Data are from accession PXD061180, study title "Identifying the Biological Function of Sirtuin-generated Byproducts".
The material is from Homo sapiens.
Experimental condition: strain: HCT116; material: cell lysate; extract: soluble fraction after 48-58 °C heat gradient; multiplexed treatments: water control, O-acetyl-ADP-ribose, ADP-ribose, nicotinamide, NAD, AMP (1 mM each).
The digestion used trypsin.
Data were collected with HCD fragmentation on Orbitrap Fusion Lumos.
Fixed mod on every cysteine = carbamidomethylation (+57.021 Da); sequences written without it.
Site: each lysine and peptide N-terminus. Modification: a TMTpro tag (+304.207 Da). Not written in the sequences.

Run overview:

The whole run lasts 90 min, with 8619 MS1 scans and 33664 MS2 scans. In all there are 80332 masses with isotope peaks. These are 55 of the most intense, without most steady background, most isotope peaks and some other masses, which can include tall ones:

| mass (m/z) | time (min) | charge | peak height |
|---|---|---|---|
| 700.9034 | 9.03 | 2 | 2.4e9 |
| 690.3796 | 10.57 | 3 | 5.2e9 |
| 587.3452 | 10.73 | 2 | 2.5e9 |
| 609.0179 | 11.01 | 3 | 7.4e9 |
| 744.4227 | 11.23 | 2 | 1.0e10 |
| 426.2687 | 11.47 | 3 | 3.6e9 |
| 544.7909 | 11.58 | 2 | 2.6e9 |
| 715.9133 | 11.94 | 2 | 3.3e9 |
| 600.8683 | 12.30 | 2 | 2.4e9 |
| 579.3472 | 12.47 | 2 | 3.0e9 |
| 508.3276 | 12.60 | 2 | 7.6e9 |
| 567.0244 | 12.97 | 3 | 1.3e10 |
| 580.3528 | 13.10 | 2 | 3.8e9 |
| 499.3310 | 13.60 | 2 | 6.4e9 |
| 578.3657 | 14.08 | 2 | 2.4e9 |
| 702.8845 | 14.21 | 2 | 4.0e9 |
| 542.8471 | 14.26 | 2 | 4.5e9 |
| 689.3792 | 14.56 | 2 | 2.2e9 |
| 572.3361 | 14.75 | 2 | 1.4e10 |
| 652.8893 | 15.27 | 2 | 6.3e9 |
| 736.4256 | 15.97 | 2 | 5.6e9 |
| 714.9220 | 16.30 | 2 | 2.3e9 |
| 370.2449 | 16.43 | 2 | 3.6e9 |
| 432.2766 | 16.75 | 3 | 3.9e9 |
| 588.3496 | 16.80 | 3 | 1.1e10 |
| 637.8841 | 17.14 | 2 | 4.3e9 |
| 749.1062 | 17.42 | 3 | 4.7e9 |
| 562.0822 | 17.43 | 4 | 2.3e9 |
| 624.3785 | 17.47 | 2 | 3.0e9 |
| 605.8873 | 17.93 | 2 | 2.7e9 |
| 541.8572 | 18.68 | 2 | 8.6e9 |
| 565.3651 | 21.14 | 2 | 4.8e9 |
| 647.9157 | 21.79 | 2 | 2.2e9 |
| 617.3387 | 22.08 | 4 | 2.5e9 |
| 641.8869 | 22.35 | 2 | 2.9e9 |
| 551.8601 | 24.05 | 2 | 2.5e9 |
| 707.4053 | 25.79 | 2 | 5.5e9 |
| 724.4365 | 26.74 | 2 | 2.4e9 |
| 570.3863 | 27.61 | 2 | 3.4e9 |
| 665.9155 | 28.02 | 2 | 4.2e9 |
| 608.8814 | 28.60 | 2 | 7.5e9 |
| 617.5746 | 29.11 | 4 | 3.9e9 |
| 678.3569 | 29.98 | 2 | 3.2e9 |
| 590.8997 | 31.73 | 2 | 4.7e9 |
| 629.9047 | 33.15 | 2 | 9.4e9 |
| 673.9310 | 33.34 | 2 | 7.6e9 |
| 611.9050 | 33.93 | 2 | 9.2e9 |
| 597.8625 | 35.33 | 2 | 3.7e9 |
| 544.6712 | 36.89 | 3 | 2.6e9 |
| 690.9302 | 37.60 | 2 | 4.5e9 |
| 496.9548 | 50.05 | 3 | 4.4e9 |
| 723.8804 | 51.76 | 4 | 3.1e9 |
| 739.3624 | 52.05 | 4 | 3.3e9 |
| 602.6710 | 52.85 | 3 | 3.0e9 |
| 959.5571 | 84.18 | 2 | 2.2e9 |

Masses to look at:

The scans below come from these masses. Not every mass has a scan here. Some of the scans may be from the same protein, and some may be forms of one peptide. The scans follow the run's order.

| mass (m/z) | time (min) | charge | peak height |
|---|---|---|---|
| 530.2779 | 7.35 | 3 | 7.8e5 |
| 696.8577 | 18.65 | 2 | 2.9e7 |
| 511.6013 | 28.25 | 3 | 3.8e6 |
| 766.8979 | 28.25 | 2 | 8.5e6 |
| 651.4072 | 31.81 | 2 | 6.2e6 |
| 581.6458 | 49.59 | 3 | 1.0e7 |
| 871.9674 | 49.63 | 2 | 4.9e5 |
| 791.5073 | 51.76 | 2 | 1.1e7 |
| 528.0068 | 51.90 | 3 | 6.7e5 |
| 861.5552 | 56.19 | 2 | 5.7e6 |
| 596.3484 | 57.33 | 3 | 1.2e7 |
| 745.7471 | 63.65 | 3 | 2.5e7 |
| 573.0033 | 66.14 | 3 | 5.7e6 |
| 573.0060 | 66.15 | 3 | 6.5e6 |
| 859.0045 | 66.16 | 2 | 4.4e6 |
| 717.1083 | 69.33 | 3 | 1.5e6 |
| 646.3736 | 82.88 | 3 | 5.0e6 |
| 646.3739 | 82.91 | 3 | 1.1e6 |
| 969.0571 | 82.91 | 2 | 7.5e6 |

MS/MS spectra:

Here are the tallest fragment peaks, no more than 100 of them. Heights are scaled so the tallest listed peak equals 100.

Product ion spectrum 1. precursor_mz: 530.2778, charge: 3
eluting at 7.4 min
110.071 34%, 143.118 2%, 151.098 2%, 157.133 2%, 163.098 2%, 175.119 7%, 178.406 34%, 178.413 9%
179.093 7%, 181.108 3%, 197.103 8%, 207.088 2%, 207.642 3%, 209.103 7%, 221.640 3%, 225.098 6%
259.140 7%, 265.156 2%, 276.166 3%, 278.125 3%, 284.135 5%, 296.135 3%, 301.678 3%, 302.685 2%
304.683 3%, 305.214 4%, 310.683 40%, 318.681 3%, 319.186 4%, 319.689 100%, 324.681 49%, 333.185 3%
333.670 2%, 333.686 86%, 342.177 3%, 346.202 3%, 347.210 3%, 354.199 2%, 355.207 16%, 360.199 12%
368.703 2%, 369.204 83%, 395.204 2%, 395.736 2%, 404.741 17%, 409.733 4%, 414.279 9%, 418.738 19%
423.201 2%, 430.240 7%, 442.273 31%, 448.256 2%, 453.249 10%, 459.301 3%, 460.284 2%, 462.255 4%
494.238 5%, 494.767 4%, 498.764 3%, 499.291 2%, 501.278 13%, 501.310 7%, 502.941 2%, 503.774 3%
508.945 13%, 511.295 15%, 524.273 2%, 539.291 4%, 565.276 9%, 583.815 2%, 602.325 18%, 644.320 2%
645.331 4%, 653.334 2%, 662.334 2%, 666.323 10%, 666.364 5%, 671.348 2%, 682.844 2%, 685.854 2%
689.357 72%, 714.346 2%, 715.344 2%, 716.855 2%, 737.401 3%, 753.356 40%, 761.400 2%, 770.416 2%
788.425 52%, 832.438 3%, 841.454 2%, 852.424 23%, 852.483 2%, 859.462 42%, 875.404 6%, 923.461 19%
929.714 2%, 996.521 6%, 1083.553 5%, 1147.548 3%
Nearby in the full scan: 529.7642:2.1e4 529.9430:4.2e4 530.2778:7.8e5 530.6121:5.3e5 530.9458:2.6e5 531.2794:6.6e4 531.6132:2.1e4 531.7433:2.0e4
Fragment annotation: 175.119 (y1 +R), 276.166 (y2 +T), 423.201 (y3 +M(+15.99)), 494.238 (y4 +A), 565.276 (y5 +A), 666.323 (y6 +T), 753.356 (y7 +S), 852.424 (y8 +V), 923.461 (y9 +A), 1147.548 (y11 +SH), 442.273 (b1 +H), 221.640 (b1(2+)), 265.156 (b2(2+) +S), 666.364 (b3 +H), 333.686 (b3(2+)), 737.401 (b4 +A), 369.204 (b4(2+)), 418.738 (b5(2+) +V), 462.255 (b6(2+) +S), 583.815 (b9(2+) +TAA), 259.140 (y2-NH3), 430.240 (y4-CH4SO), 501.278 (y5-CH4SO), 602.325 (y6-CH4SO), 689.357 (y7-CH4SO), 788.425 (y8-CH4SO), 859.462 (y9-CH4SO), 996.521 (y10-CH4SO), 1083.553 (y11-CH4SO), 511.295 (b2-H2O), 324.681 (b3-H2O(2+)), 360.199 (b4-H2O(2+)), 409.733 (b5-H2O(2+)), 453.249 (b6-H2O(2+)), 503.774 (b7-H2O(2+)), 539.291 (b8-H2O(2+)), 414.279 (a1), 501.310 (a2), 508.945 (prec-CH4SO(3+)), 524.273 (prec-H2O(3+)), 181.108 (HA-CO internal), 197.103 (SH-CO internal), 207.088 (SH-H2O internal), 209.103 (HA internal), 225.098 (SH internal), 278.125 (SHA-H2O internal), 296.135 (SHA internal), 395.204 (SHAV internal), 110.071 (immonium H), 305.214 (cleaved tag)
Plausible peptides: {"HSHAVSTAAM(+15.99)TR": "very strong, 99%"}
Protein: Host cell factor 1 (HCFC1, P51610)

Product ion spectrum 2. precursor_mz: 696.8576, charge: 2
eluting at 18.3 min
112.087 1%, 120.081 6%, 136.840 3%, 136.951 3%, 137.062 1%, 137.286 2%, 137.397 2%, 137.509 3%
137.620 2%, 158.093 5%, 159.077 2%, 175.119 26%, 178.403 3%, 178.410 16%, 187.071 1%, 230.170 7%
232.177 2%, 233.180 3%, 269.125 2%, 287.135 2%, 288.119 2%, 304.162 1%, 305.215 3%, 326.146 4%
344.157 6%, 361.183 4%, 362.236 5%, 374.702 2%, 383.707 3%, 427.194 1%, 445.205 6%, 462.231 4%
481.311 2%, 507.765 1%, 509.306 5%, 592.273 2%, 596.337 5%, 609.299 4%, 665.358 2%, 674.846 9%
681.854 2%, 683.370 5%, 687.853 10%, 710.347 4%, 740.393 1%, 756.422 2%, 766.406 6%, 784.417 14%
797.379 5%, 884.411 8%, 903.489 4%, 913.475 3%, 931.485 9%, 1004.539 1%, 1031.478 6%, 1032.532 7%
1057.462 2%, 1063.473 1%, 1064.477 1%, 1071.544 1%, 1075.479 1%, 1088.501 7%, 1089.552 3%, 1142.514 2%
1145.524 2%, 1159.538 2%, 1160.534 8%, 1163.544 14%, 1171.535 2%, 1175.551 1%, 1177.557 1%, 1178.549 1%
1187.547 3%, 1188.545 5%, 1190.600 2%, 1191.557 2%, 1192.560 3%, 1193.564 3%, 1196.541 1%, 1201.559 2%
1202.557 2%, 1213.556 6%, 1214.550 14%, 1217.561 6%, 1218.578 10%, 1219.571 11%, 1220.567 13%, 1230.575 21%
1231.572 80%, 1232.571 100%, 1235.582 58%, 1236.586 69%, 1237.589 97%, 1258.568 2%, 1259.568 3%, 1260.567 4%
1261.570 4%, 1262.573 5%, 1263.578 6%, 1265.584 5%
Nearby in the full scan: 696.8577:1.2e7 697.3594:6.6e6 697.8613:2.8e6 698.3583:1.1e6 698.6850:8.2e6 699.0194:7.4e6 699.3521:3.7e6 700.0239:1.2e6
Fragment annotation: 175.119 (y1 +R), 304.162 (y2 +E), 361.183 (y3 +G), 462.231 (y4 +T), 609.299 (y5 +F), 710.347 (y6 +T), 797.379 (y7 +S), 884.411 (y8 +S), 1031.478 (y9 +F), 362.236 (b1 +G), 509.306 (b2 +F), 596.337 (b3 +S), 683.370 (b4 +S), 784.417 (b5 +T), 931.485 (b6 +F), 1032.532 (b7 +T), 1089.552 (b8 +G), 158.093 (y1-NH3), 287.135 (y2-NH3), 344.157 (y3-NH3), 445.205 (y4-NH3), 592.273 (y5-NH3), 665.358 (b4-H2O), 766.406 (b5-H2O), 913.475 (b6-H2O), 1071.544 (b8-H2O), 481.311 (a2), 756.422 (a5), 903.489 (a6), 1004.539 (a7), 687.853 (prec-H2O(2+)), 288.119 (TGE internal), 112.087 (immonium R-NH3), 120.081 (immonium F), 305.215 (cleaved tag)
Plausible peptides: {"GFSSTFTGER": "very strong, 99%"}
Protein: Corrinoid adenosyltransferase MMAB (MMAB, Q96EY8)

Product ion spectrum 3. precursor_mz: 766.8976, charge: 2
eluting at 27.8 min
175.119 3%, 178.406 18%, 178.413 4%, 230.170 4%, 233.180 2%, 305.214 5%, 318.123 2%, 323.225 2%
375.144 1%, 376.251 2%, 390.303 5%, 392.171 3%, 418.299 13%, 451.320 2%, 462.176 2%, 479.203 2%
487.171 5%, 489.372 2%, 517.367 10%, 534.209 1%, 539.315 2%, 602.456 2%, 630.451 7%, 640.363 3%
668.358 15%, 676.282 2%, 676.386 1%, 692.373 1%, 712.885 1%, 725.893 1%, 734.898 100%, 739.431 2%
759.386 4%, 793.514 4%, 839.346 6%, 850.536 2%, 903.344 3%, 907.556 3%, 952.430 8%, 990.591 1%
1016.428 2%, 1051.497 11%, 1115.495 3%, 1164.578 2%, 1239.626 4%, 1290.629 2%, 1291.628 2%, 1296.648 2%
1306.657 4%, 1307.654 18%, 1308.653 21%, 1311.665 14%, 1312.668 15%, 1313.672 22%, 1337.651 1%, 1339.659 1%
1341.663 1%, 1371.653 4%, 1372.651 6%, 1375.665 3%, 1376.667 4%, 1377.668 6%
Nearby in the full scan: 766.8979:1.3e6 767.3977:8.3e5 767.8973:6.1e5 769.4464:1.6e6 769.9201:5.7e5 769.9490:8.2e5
Fragment annotation: 175.119 (y1 +R), 392.171 (y3 +GC), 479.203 (y4 +S), 903.344 (y8), 1016.428 (y9 +I), 1115.495 (y10 +V), 418.299 (b1 +L), 517.367 (b2 +V), 630.451 (b3 +I), 793.514 (b4 +Y), 850.536 (b5 +G), 907.556 (b6 +G), 318.123 (y2-NH3), 375.144 (y3-NH3), 462.176 (y4-NH3), 676.282 (y7-CH4SO), 839.346 (y8-CH4SO), 952.430 (y9-CH4SO), 1051.497 (y10-CH4SO), 990.591 (b7-CH4SO), 390.303 (a1), 489.372 (a2), 602.456 (a3), 734.898 (prec-CH4SO(2+)), 305.214 (cleaved tag)
Plausible peptides: {"LVIYGGM(+15.99)SGCR": "very strong, 99%"}
Protein: Host cell factor 1 (HCFC1, P51610)

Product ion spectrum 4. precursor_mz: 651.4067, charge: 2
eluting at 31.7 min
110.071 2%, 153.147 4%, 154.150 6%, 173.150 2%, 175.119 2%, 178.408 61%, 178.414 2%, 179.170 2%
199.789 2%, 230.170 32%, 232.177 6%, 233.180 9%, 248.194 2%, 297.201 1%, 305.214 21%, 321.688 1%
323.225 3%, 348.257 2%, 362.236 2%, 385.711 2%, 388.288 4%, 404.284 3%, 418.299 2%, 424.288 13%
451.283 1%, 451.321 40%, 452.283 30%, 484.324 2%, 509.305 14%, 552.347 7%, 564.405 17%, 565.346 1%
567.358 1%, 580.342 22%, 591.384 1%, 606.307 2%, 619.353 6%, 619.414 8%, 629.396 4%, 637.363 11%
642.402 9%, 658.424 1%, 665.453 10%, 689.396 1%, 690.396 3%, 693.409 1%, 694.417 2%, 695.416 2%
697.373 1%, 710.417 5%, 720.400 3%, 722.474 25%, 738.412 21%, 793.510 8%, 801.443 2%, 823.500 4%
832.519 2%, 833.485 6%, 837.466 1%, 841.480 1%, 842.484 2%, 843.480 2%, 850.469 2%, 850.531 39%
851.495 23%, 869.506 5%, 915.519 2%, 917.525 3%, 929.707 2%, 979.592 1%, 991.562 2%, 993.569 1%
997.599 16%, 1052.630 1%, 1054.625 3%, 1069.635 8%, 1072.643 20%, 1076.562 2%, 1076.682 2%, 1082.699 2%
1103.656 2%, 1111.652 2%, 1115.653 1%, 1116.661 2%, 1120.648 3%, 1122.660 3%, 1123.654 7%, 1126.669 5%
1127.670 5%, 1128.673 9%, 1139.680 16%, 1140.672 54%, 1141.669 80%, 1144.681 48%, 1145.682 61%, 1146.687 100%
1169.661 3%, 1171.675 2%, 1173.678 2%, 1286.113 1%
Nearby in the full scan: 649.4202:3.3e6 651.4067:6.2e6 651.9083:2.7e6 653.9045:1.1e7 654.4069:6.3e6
Fragment annotation: 451.321 (y1 +K), 564.405 (y2 +L), 665.453 (y3 +T), 722.474 (y4 +G), 793.510 (y5 +A), 850.531 (y6 +G), 452.283 (b1 +F), 509.305 (b2 +G), 580.342 (b3 +A), 637.363 (b4 +G), 738.412 (b5 +T), 851.495 (b6 +L), 832.519 (y6-H2O), 619.353 (b4-H2O), 720.400 (b5-H2O), 833.485 (b6-H2O), 424.288 (a1), 552.347 (a3), 710.417 (a5), 823.500 (a6), 642.402 (prec-H2O(2+)), 305.214 (cleaved tag)
Plausible peptides: {"FGAGTLK": "very strong, 99%"}
Protein: Rab-like protein 3 (RABL3, Q5HYI8)

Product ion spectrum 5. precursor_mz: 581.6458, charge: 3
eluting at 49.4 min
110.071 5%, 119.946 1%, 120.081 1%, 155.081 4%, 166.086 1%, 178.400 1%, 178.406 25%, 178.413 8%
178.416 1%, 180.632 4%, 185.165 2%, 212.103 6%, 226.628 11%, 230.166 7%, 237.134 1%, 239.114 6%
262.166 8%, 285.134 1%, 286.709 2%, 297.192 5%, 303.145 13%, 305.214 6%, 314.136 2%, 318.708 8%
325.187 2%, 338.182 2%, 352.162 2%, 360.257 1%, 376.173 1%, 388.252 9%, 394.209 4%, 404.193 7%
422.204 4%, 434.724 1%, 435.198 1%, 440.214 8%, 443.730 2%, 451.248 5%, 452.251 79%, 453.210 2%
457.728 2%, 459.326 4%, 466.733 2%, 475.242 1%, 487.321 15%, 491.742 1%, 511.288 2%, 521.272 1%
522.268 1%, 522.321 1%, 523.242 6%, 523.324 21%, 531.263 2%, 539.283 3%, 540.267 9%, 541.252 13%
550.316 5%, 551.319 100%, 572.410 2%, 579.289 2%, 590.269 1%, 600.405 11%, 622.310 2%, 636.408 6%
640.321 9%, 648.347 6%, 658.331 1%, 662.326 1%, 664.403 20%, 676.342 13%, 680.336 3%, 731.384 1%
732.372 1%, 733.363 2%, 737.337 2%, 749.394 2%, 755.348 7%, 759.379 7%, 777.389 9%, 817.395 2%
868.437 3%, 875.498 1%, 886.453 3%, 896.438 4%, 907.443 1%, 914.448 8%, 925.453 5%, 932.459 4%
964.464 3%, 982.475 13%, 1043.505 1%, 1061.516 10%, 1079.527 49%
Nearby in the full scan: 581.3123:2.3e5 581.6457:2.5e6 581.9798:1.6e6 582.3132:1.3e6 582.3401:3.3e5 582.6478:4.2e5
Fragment annotation: 166.086 (y1 +F), 303.145 (y2 +H), 404.193 (y3 +T), 541.252 (y4 +H), 640.321 (y5 +V), 755.348 (y6 +D), 868.437 (y7 +I), 434.724 (y7(2+)), 925.453 (y8 +G), 982.475 (y9 +G), 491.742 (y9(2+)), 1079.527 (y10 +P), 540.267 (y10(2+)), 452.251 (b1 +M(+15.99)), 551.319 (b2 +V), 664.403 (b3 +I), 875.498 (b6 +PGG), 285.134 (y2-H2O), 523.242 (y4-H2O), 622.310 (y5-H2O), 737.337 (y6-H2O), 907.443 (y8-H2O), 964.464 (y9-H2O), 1061.516 (y10-H2O), 531.263 (y10-H2O(2+)), 487.321 (b2-CH4SO), 600.405 (b3-CH4SO), 523.324 (a2), 636.408 (a3), 155.081 (PG internal), 212.103 (PGG internal), 237.134 (VH internal), 239.114 (HT internal), 325.187 (IPGG internal), 338.182 (VHT internal), 352.162 (DVH internal), 376.173 (HTH internal), 440.214 (PGGID internal), 453.210 (DVHT internal), 475.242 (VHTH internal), 539.283 (PGGIDV internal), 110.071 (immonium H), 120.081 (immonium F), 305.214 (cleaved tag)
Plausible peptides: {"M(+15.99)VIPGGIDVHTHF": "very strong, 99%"}
Protein: Dihydropyrimidinase-related protein 3 (DPYSL3, Q14195)

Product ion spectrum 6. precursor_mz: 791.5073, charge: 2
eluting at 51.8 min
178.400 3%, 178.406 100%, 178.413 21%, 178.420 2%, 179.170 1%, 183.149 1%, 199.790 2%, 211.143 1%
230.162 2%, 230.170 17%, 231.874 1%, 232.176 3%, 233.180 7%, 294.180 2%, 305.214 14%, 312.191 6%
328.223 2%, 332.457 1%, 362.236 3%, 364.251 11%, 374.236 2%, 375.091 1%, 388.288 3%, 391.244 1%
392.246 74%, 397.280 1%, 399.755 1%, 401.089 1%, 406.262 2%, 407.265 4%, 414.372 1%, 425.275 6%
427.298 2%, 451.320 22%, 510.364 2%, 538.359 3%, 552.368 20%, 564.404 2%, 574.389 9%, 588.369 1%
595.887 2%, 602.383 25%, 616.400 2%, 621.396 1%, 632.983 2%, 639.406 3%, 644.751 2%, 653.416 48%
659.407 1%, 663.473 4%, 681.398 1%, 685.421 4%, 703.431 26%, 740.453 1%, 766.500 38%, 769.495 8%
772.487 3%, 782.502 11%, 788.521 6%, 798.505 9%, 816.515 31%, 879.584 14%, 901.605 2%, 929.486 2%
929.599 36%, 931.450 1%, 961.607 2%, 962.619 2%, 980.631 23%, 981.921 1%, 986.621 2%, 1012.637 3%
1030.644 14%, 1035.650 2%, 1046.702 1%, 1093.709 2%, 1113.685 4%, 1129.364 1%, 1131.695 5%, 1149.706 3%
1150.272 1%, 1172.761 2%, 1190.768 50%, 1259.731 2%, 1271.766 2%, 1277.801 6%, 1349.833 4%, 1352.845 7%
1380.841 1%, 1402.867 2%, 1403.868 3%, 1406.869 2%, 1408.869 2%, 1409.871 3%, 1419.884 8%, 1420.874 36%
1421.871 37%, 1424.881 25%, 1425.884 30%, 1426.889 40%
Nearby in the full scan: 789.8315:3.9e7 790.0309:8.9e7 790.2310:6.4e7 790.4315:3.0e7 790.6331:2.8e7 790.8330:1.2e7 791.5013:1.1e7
Fragment annotation: 451.320 (y1 +K), 552.368 (y2 +T), 653.416 (y3 +T), 766.500 (y4 +I), 879.584 (y5 +I), 980.631 (y6 +T), 1093.709 (y7 +I), 1190.768 (y8 +P), 595.887 (y8(2+)), 392.246 (b1 +S), 602.383 (b3 +PI), 703.431 (b4 +T), 816.515 (b5 +I), 929.599 (b6 +I), 1030.644 (b7 +T), 1131.695 (b8 +T), 962.619 (y6-H2O), 538.359 (y7-H2O(2+)), 1172.761 (y8-H2O), 685.421 (b4-H2O), 798.505 (b5-H2O), 1012.637 (b7-H2O), 1113.685 (b8-H2O), 364.251 (a1), 574.389 (a3), 788.521 (a5), 901.605 (a6), 782.502 (prec-H2O(2+)), 183.149 (PI-CO internal), 211.143 (PI internal), 294.180 (PIT-H2O internal), 312.191 (PIT internal), 328.223 (ITI internal), 425.275 (PITI internal), 639.406 (PITIIT internal), 305.214 (cleaved tag)
Plausible peptides: {"SPITIITTK": "very strong, 99%"}
Protein: Host cell factor 1 (HCFC1, P51610)

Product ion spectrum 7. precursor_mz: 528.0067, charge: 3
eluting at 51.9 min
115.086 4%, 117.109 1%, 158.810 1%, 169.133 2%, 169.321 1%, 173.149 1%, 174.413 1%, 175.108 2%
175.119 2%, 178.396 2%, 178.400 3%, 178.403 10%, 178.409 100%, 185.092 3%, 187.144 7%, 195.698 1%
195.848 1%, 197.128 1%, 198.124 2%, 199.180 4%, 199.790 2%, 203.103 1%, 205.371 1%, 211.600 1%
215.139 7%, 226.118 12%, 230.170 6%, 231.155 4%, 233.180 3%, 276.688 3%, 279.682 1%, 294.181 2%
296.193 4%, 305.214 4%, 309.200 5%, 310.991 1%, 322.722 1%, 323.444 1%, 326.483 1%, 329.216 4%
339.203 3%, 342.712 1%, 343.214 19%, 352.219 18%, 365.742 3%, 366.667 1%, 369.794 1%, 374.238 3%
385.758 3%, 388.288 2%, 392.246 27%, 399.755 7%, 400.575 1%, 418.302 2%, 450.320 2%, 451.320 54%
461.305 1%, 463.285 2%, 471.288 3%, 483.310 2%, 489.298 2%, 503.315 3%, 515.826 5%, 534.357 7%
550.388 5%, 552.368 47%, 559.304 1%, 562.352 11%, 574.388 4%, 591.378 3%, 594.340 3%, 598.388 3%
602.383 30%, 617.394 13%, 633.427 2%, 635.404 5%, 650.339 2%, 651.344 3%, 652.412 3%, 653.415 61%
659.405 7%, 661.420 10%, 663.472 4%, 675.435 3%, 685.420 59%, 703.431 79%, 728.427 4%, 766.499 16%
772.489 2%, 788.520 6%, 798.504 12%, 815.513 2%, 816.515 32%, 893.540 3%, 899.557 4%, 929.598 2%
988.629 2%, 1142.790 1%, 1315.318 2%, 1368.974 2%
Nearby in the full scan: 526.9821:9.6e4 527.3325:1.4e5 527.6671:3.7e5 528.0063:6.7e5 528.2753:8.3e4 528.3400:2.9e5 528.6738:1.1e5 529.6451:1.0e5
Same neutral mass as scan 6, in a different charge state and at about the same time. Shared peaks include that scan's b3, b4, b5, b6, y1, y2, y3 and y4.
Fragment annotation: 451.320 (y1 +K), 552.368 (y2 +T), 276.688 (y2(2+)), 653.415 (y3 +T), 766.499 (y4 +I), 392.246 (b1 +S), 489.298 (b2 +P), 602.383 (b3 +I), 703.431 (b4 +T), 816.515 (b5 +I), 929.598 (b6 +I), 534.357 (y2-H2O), 635.404 (y3-H2O), 471.288 (b2-H2O), 685.420 (b4-H2O), 798.504 (b5-H2O), 461.305 (a2), 574.388 (a3), 675.435 (a4), 788.520 (a5), 175.108 (TT-CO internal), 185.092 (TT-H2O internal), 187.144 (IT-CO internal), 197.128 (IT-H2O internal), 203.103 (TT internal), 215.139 (IT internal), 305.214 (cleaved tag)
Plausible peptides: {"SPITIITTK": "very strong, 99%"}
Protein: Host cell factor 1 (HCFC1, P51610)

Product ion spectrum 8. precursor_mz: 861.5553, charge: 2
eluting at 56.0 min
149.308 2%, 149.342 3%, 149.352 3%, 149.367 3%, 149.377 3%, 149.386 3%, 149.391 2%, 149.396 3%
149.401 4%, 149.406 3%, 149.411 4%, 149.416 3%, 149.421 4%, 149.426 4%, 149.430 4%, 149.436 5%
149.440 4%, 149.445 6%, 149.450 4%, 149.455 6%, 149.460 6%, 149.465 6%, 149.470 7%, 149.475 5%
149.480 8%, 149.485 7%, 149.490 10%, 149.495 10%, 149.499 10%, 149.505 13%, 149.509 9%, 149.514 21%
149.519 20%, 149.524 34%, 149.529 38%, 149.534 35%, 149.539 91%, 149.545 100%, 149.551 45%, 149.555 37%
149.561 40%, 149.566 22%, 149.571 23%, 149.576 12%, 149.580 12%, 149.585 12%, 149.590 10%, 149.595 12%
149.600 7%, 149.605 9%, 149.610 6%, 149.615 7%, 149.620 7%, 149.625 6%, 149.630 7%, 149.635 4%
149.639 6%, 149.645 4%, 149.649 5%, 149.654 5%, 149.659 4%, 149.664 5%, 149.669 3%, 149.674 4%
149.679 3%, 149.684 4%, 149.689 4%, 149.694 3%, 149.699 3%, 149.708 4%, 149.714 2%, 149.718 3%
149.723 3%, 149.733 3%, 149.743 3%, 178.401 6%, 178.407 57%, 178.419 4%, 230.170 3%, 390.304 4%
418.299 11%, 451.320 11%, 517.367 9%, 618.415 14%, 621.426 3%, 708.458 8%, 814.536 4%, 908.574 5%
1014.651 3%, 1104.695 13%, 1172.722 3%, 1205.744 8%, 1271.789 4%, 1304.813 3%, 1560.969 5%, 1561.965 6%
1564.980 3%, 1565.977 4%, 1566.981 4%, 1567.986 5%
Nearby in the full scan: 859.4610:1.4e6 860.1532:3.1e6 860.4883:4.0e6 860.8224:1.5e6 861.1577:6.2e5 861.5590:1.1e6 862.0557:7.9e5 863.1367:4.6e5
Fragment annotation: 451.320 (y1 +K), 621.426 (y3 +AV), 708.458 (y4 +S), 908.574 (y6 +TV), 1104.695 (y8 +PV), 1205.744 (y9 +T), 1304.813 (y10 +V), 418.299 (b1 +L), 517.367 (b2 +V), 618.415 (b3 +T), 814.536 (b5 +PV), 1014.651 (b7 +TV), 1172.722 (b9 +SA), 1271.789 (b10 +V), 390.304 (a1)
Plausible peptides: {"LVTPVTVSAVK": "strong, 85%"}
Protein: Host cell factor 1 (HCFC1, P51610)

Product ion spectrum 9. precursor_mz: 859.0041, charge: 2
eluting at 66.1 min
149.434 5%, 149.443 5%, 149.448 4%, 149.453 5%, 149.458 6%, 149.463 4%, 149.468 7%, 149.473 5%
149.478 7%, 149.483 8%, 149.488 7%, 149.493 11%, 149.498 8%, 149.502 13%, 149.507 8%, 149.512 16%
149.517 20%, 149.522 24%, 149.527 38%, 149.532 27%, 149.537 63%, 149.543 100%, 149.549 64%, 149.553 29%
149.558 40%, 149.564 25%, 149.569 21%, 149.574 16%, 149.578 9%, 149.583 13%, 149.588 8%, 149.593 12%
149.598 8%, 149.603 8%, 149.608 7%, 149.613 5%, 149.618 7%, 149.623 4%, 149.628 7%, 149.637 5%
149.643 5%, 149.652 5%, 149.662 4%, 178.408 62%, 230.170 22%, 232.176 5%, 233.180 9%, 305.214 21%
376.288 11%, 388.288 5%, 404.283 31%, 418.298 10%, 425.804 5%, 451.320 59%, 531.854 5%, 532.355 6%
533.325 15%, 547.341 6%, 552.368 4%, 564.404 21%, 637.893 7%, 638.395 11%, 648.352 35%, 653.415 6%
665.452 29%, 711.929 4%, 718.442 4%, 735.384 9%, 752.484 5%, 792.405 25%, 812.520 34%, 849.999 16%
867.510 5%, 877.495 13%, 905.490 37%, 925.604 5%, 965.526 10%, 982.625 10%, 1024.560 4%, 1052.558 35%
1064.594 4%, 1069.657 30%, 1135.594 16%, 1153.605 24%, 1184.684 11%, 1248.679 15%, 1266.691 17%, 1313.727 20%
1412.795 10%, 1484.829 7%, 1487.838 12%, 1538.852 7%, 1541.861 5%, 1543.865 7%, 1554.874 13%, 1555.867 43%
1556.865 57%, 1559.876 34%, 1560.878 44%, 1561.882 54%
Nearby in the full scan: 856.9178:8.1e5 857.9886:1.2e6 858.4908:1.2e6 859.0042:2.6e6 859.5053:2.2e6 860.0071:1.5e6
Fragment annotation: 451.320 (y1 +K), 564.404 (y2 +I), 665.452 (y3 +T), 812.520 (y4 +F), 925.604 (y5 +I), 982.625 (y6 +G), 1069.657 (y7 +S), 1184.684 (y8 +D), 1313.727 (y9 +E), 404.283 (b1 +V), 533.325 (b2 +E), 648.352 (b3 +D), 735.384 (b4 +S), 792.405 (b5 +G), 905.490 (b6 +I), 1052.558 (b7 +F), 1153.605 (b8 +T), 1266.691 (b9 +I), 1135.594 (b8-H2O), 1248.679 (b9-H2O), 376.288 (a1), 877.495 (a6), 1024.560 (a7), 849.999 (prec-H2O(2+)), 305.214 (cleaved tag)
Plausible peptides: {"VEDSGIFTIK": "very strong, 99%"}
Protein: Alpha-mannosidase 2 (MAN2A1, Q16706)

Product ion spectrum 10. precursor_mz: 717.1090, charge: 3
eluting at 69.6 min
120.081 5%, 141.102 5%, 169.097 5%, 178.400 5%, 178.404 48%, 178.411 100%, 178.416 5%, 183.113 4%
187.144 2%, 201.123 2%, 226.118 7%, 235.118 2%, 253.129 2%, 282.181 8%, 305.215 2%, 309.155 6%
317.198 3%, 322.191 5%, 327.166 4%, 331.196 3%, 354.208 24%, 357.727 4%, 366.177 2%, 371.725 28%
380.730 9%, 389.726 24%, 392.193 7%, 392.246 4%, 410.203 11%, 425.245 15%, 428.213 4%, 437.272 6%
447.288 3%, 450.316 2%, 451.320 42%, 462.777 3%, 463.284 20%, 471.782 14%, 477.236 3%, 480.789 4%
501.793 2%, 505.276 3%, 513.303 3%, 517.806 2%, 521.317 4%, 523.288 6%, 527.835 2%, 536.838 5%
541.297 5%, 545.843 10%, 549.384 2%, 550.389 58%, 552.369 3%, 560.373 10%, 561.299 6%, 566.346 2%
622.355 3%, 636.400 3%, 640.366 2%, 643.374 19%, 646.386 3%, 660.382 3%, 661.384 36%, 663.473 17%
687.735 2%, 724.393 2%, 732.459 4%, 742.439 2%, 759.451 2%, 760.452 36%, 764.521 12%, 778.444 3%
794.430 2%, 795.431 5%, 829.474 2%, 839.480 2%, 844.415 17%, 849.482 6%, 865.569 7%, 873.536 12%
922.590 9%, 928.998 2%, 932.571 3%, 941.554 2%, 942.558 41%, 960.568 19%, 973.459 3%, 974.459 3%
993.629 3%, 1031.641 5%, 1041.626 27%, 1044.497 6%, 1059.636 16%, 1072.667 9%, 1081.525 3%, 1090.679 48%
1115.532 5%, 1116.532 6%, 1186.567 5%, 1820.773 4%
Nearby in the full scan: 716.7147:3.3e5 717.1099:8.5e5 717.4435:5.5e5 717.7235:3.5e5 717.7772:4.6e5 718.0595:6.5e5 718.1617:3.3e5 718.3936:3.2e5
Fragment annotation: 451.320 (y1 +K), 550.389 (y2 +V), 663.473 (y3 +I), 764.521 (y4 +T), 865.569 (y5 +T), 922.590 (y6 +G), 993.629 (y7 +A), 1090.679 (y8 +P), 545.843 (y8(2+)), 392.246 (b1 +S), 463.284 (b2 +A), 661.384 (b4 +PT), 760.452 (b5 +V), 873.536 (b6 +L), 960.568 (b7 +S), 1059.636 (b8 +V), 1072.667 (y8-H2O), 536.838 (y8-H2O(2+)), 643.374 (b4-H2O), 742.439 (b5-H2O), 942.558 (b7-H2O), 1041.626 (b8-H2O), 732.459 (a5), 932.571 (a7), 1031.641 (a8), 141.102 (AP-CO internal), 169.097 (AP internal), 183.113 (TV-H2O internal), 201.123 (TV internal), 226.118 (PAG internal), 327.166 (PAGT internal), 428.213 (PAGTT internal), 541.297 (PAGTTI internal), 305.215 (cleaved tag)
Plausible peptides: {"SAPTVLSVPAGTTIVK": "very strong, 99%"}
Protein: Host cell factor 1 (HCFC1, P51610)

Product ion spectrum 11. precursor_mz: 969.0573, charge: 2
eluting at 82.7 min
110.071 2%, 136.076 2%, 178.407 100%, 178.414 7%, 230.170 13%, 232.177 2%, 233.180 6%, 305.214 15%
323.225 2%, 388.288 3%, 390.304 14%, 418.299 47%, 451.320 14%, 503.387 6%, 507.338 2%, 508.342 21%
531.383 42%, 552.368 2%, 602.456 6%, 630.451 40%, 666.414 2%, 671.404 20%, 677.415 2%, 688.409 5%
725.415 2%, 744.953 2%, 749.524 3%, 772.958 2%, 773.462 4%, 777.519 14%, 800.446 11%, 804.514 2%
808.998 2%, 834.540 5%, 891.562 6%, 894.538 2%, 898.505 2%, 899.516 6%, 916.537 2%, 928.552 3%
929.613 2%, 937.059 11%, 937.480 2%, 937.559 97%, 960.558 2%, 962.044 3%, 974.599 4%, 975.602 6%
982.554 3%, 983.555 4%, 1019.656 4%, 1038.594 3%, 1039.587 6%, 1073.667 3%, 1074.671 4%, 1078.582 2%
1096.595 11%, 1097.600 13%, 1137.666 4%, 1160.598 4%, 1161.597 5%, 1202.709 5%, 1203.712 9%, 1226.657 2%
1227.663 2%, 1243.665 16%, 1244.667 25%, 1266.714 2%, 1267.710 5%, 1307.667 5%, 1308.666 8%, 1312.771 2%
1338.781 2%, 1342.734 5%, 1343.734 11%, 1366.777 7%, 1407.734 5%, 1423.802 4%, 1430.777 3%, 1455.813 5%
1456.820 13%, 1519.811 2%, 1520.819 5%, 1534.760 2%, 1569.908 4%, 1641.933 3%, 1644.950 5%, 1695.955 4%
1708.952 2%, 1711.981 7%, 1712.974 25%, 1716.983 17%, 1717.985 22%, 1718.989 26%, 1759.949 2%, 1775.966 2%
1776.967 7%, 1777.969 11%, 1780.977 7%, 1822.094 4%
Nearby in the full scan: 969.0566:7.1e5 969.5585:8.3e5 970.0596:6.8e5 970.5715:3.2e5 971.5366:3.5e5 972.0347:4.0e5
Fragment annotation: 451.320 (y1 +K), 508.342 (y2 +G), 671.404 (y3 +Y), 800.446 (y4 +E), 899.516 (y5 +V), 1160.598 (y8 +GGM(+15.99)), 1307.667 (y9 +F), 1519.811 (y11 +LV), 418.299 (b1 +L), 531.383 (b2 +L), 630.451 (b3 +V), 777.519 (b4 +F), 834.540 (b5 +G), 891.562 (b6 +G), 1038.594 (b7 +M(+15.99)), 1137.666 (b8 +V), 1266.714 (b9 +E), 982.554 (y6-CH4SO), 1096.595 (y8-CH4SO), 1243.665 (y9-CH4SO), 1342.734 (y10-CH4SO), 1455.813 (y11-CH4SO), 974.599 (b7-CH4SO), 1073.667 (b8-CH4SO), 1202.709 (b9-CH4SO), 390.304 (a1), 503.387 (a2), 602.456 (a3), 749.524 (a4), 937.059 (prec-CH4SO(2+)), 136.076 (immonium Y), 305.214 (cleaved tag), 1097.600 (y8-CH4SO isotope), 1308.666 (y9 isotope)
Plausible peptides: {"LLVFGGM(+15.99)VEYGK": "very strong, 99%"}
Protein: Host cell factor 1 (HCFC1, P51610)

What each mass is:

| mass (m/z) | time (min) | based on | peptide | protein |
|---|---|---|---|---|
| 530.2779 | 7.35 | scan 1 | HSHAVSTAAM(+15.99)TR | HCFC1 |
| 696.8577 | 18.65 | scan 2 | GFSSTFTGER | MMAB |
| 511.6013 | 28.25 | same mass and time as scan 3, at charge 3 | LVIYGGM(+15.99)SGCR | HCFC1 |
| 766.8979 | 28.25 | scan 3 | LVIYGGM(+15.99)SGCR | HCFC1 |
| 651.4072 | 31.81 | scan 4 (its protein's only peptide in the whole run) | FGAGTLK | RABL3 (rests on one peptide) |
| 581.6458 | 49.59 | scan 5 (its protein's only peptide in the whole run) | M(+15.99)VIPGGIDVHTHF | DPYSL3 (rests on one peptide) |
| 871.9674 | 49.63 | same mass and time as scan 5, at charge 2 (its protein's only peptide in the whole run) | M(+15.99)VIPGGIDVHTHF | DPYSL3 (rests on one peptide) |
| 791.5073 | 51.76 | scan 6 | SPITIITTK | HCFC1 |
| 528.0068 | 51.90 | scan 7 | SPITIITTK | HCFC1 |
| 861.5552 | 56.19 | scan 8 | LVTPVTVSAVK | HCFC1 |
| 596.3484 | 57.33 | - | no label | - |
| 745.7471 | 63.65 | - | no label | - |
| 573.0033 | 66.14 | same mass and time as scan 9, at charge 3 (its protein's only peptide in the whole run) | VEDSGIFTIK | MAN2A1 (rests on one peptide) |
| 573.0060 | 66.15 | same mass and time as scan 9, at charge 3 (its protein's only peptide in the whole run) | VEDSGIFTIK | MAN2A1 (rests on one peptide) |
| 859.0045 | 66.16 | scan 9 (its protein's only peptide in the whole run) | VEDSGIFTIK | MAN2A1 (rests on one peptide) |
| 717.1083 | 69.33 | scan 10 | SAPTVLSVPAGTTIVK | HCFC1 |
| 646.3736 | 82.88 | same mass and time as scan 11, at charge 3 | LLVFGGM(+15.99)VEYGK | HCFC1 |
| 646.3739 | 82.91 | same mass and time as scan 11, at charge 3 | LLVFGGM(+15.99)VEYGK | HCFC1 |
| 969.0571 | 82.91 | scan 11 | LLVFGGM(+15.99)VEYGK | HCFC1 |

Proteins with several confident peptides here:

- Scans 1, 3, 6, 7, 8, 10 and 11: 6 peptides of Host cell factor 1 (HCFC1, P51610). These scans cover residues 94-105, 218-228, 563-578, 794-802, 856-866 and 1233-1244 of its 2035 residues.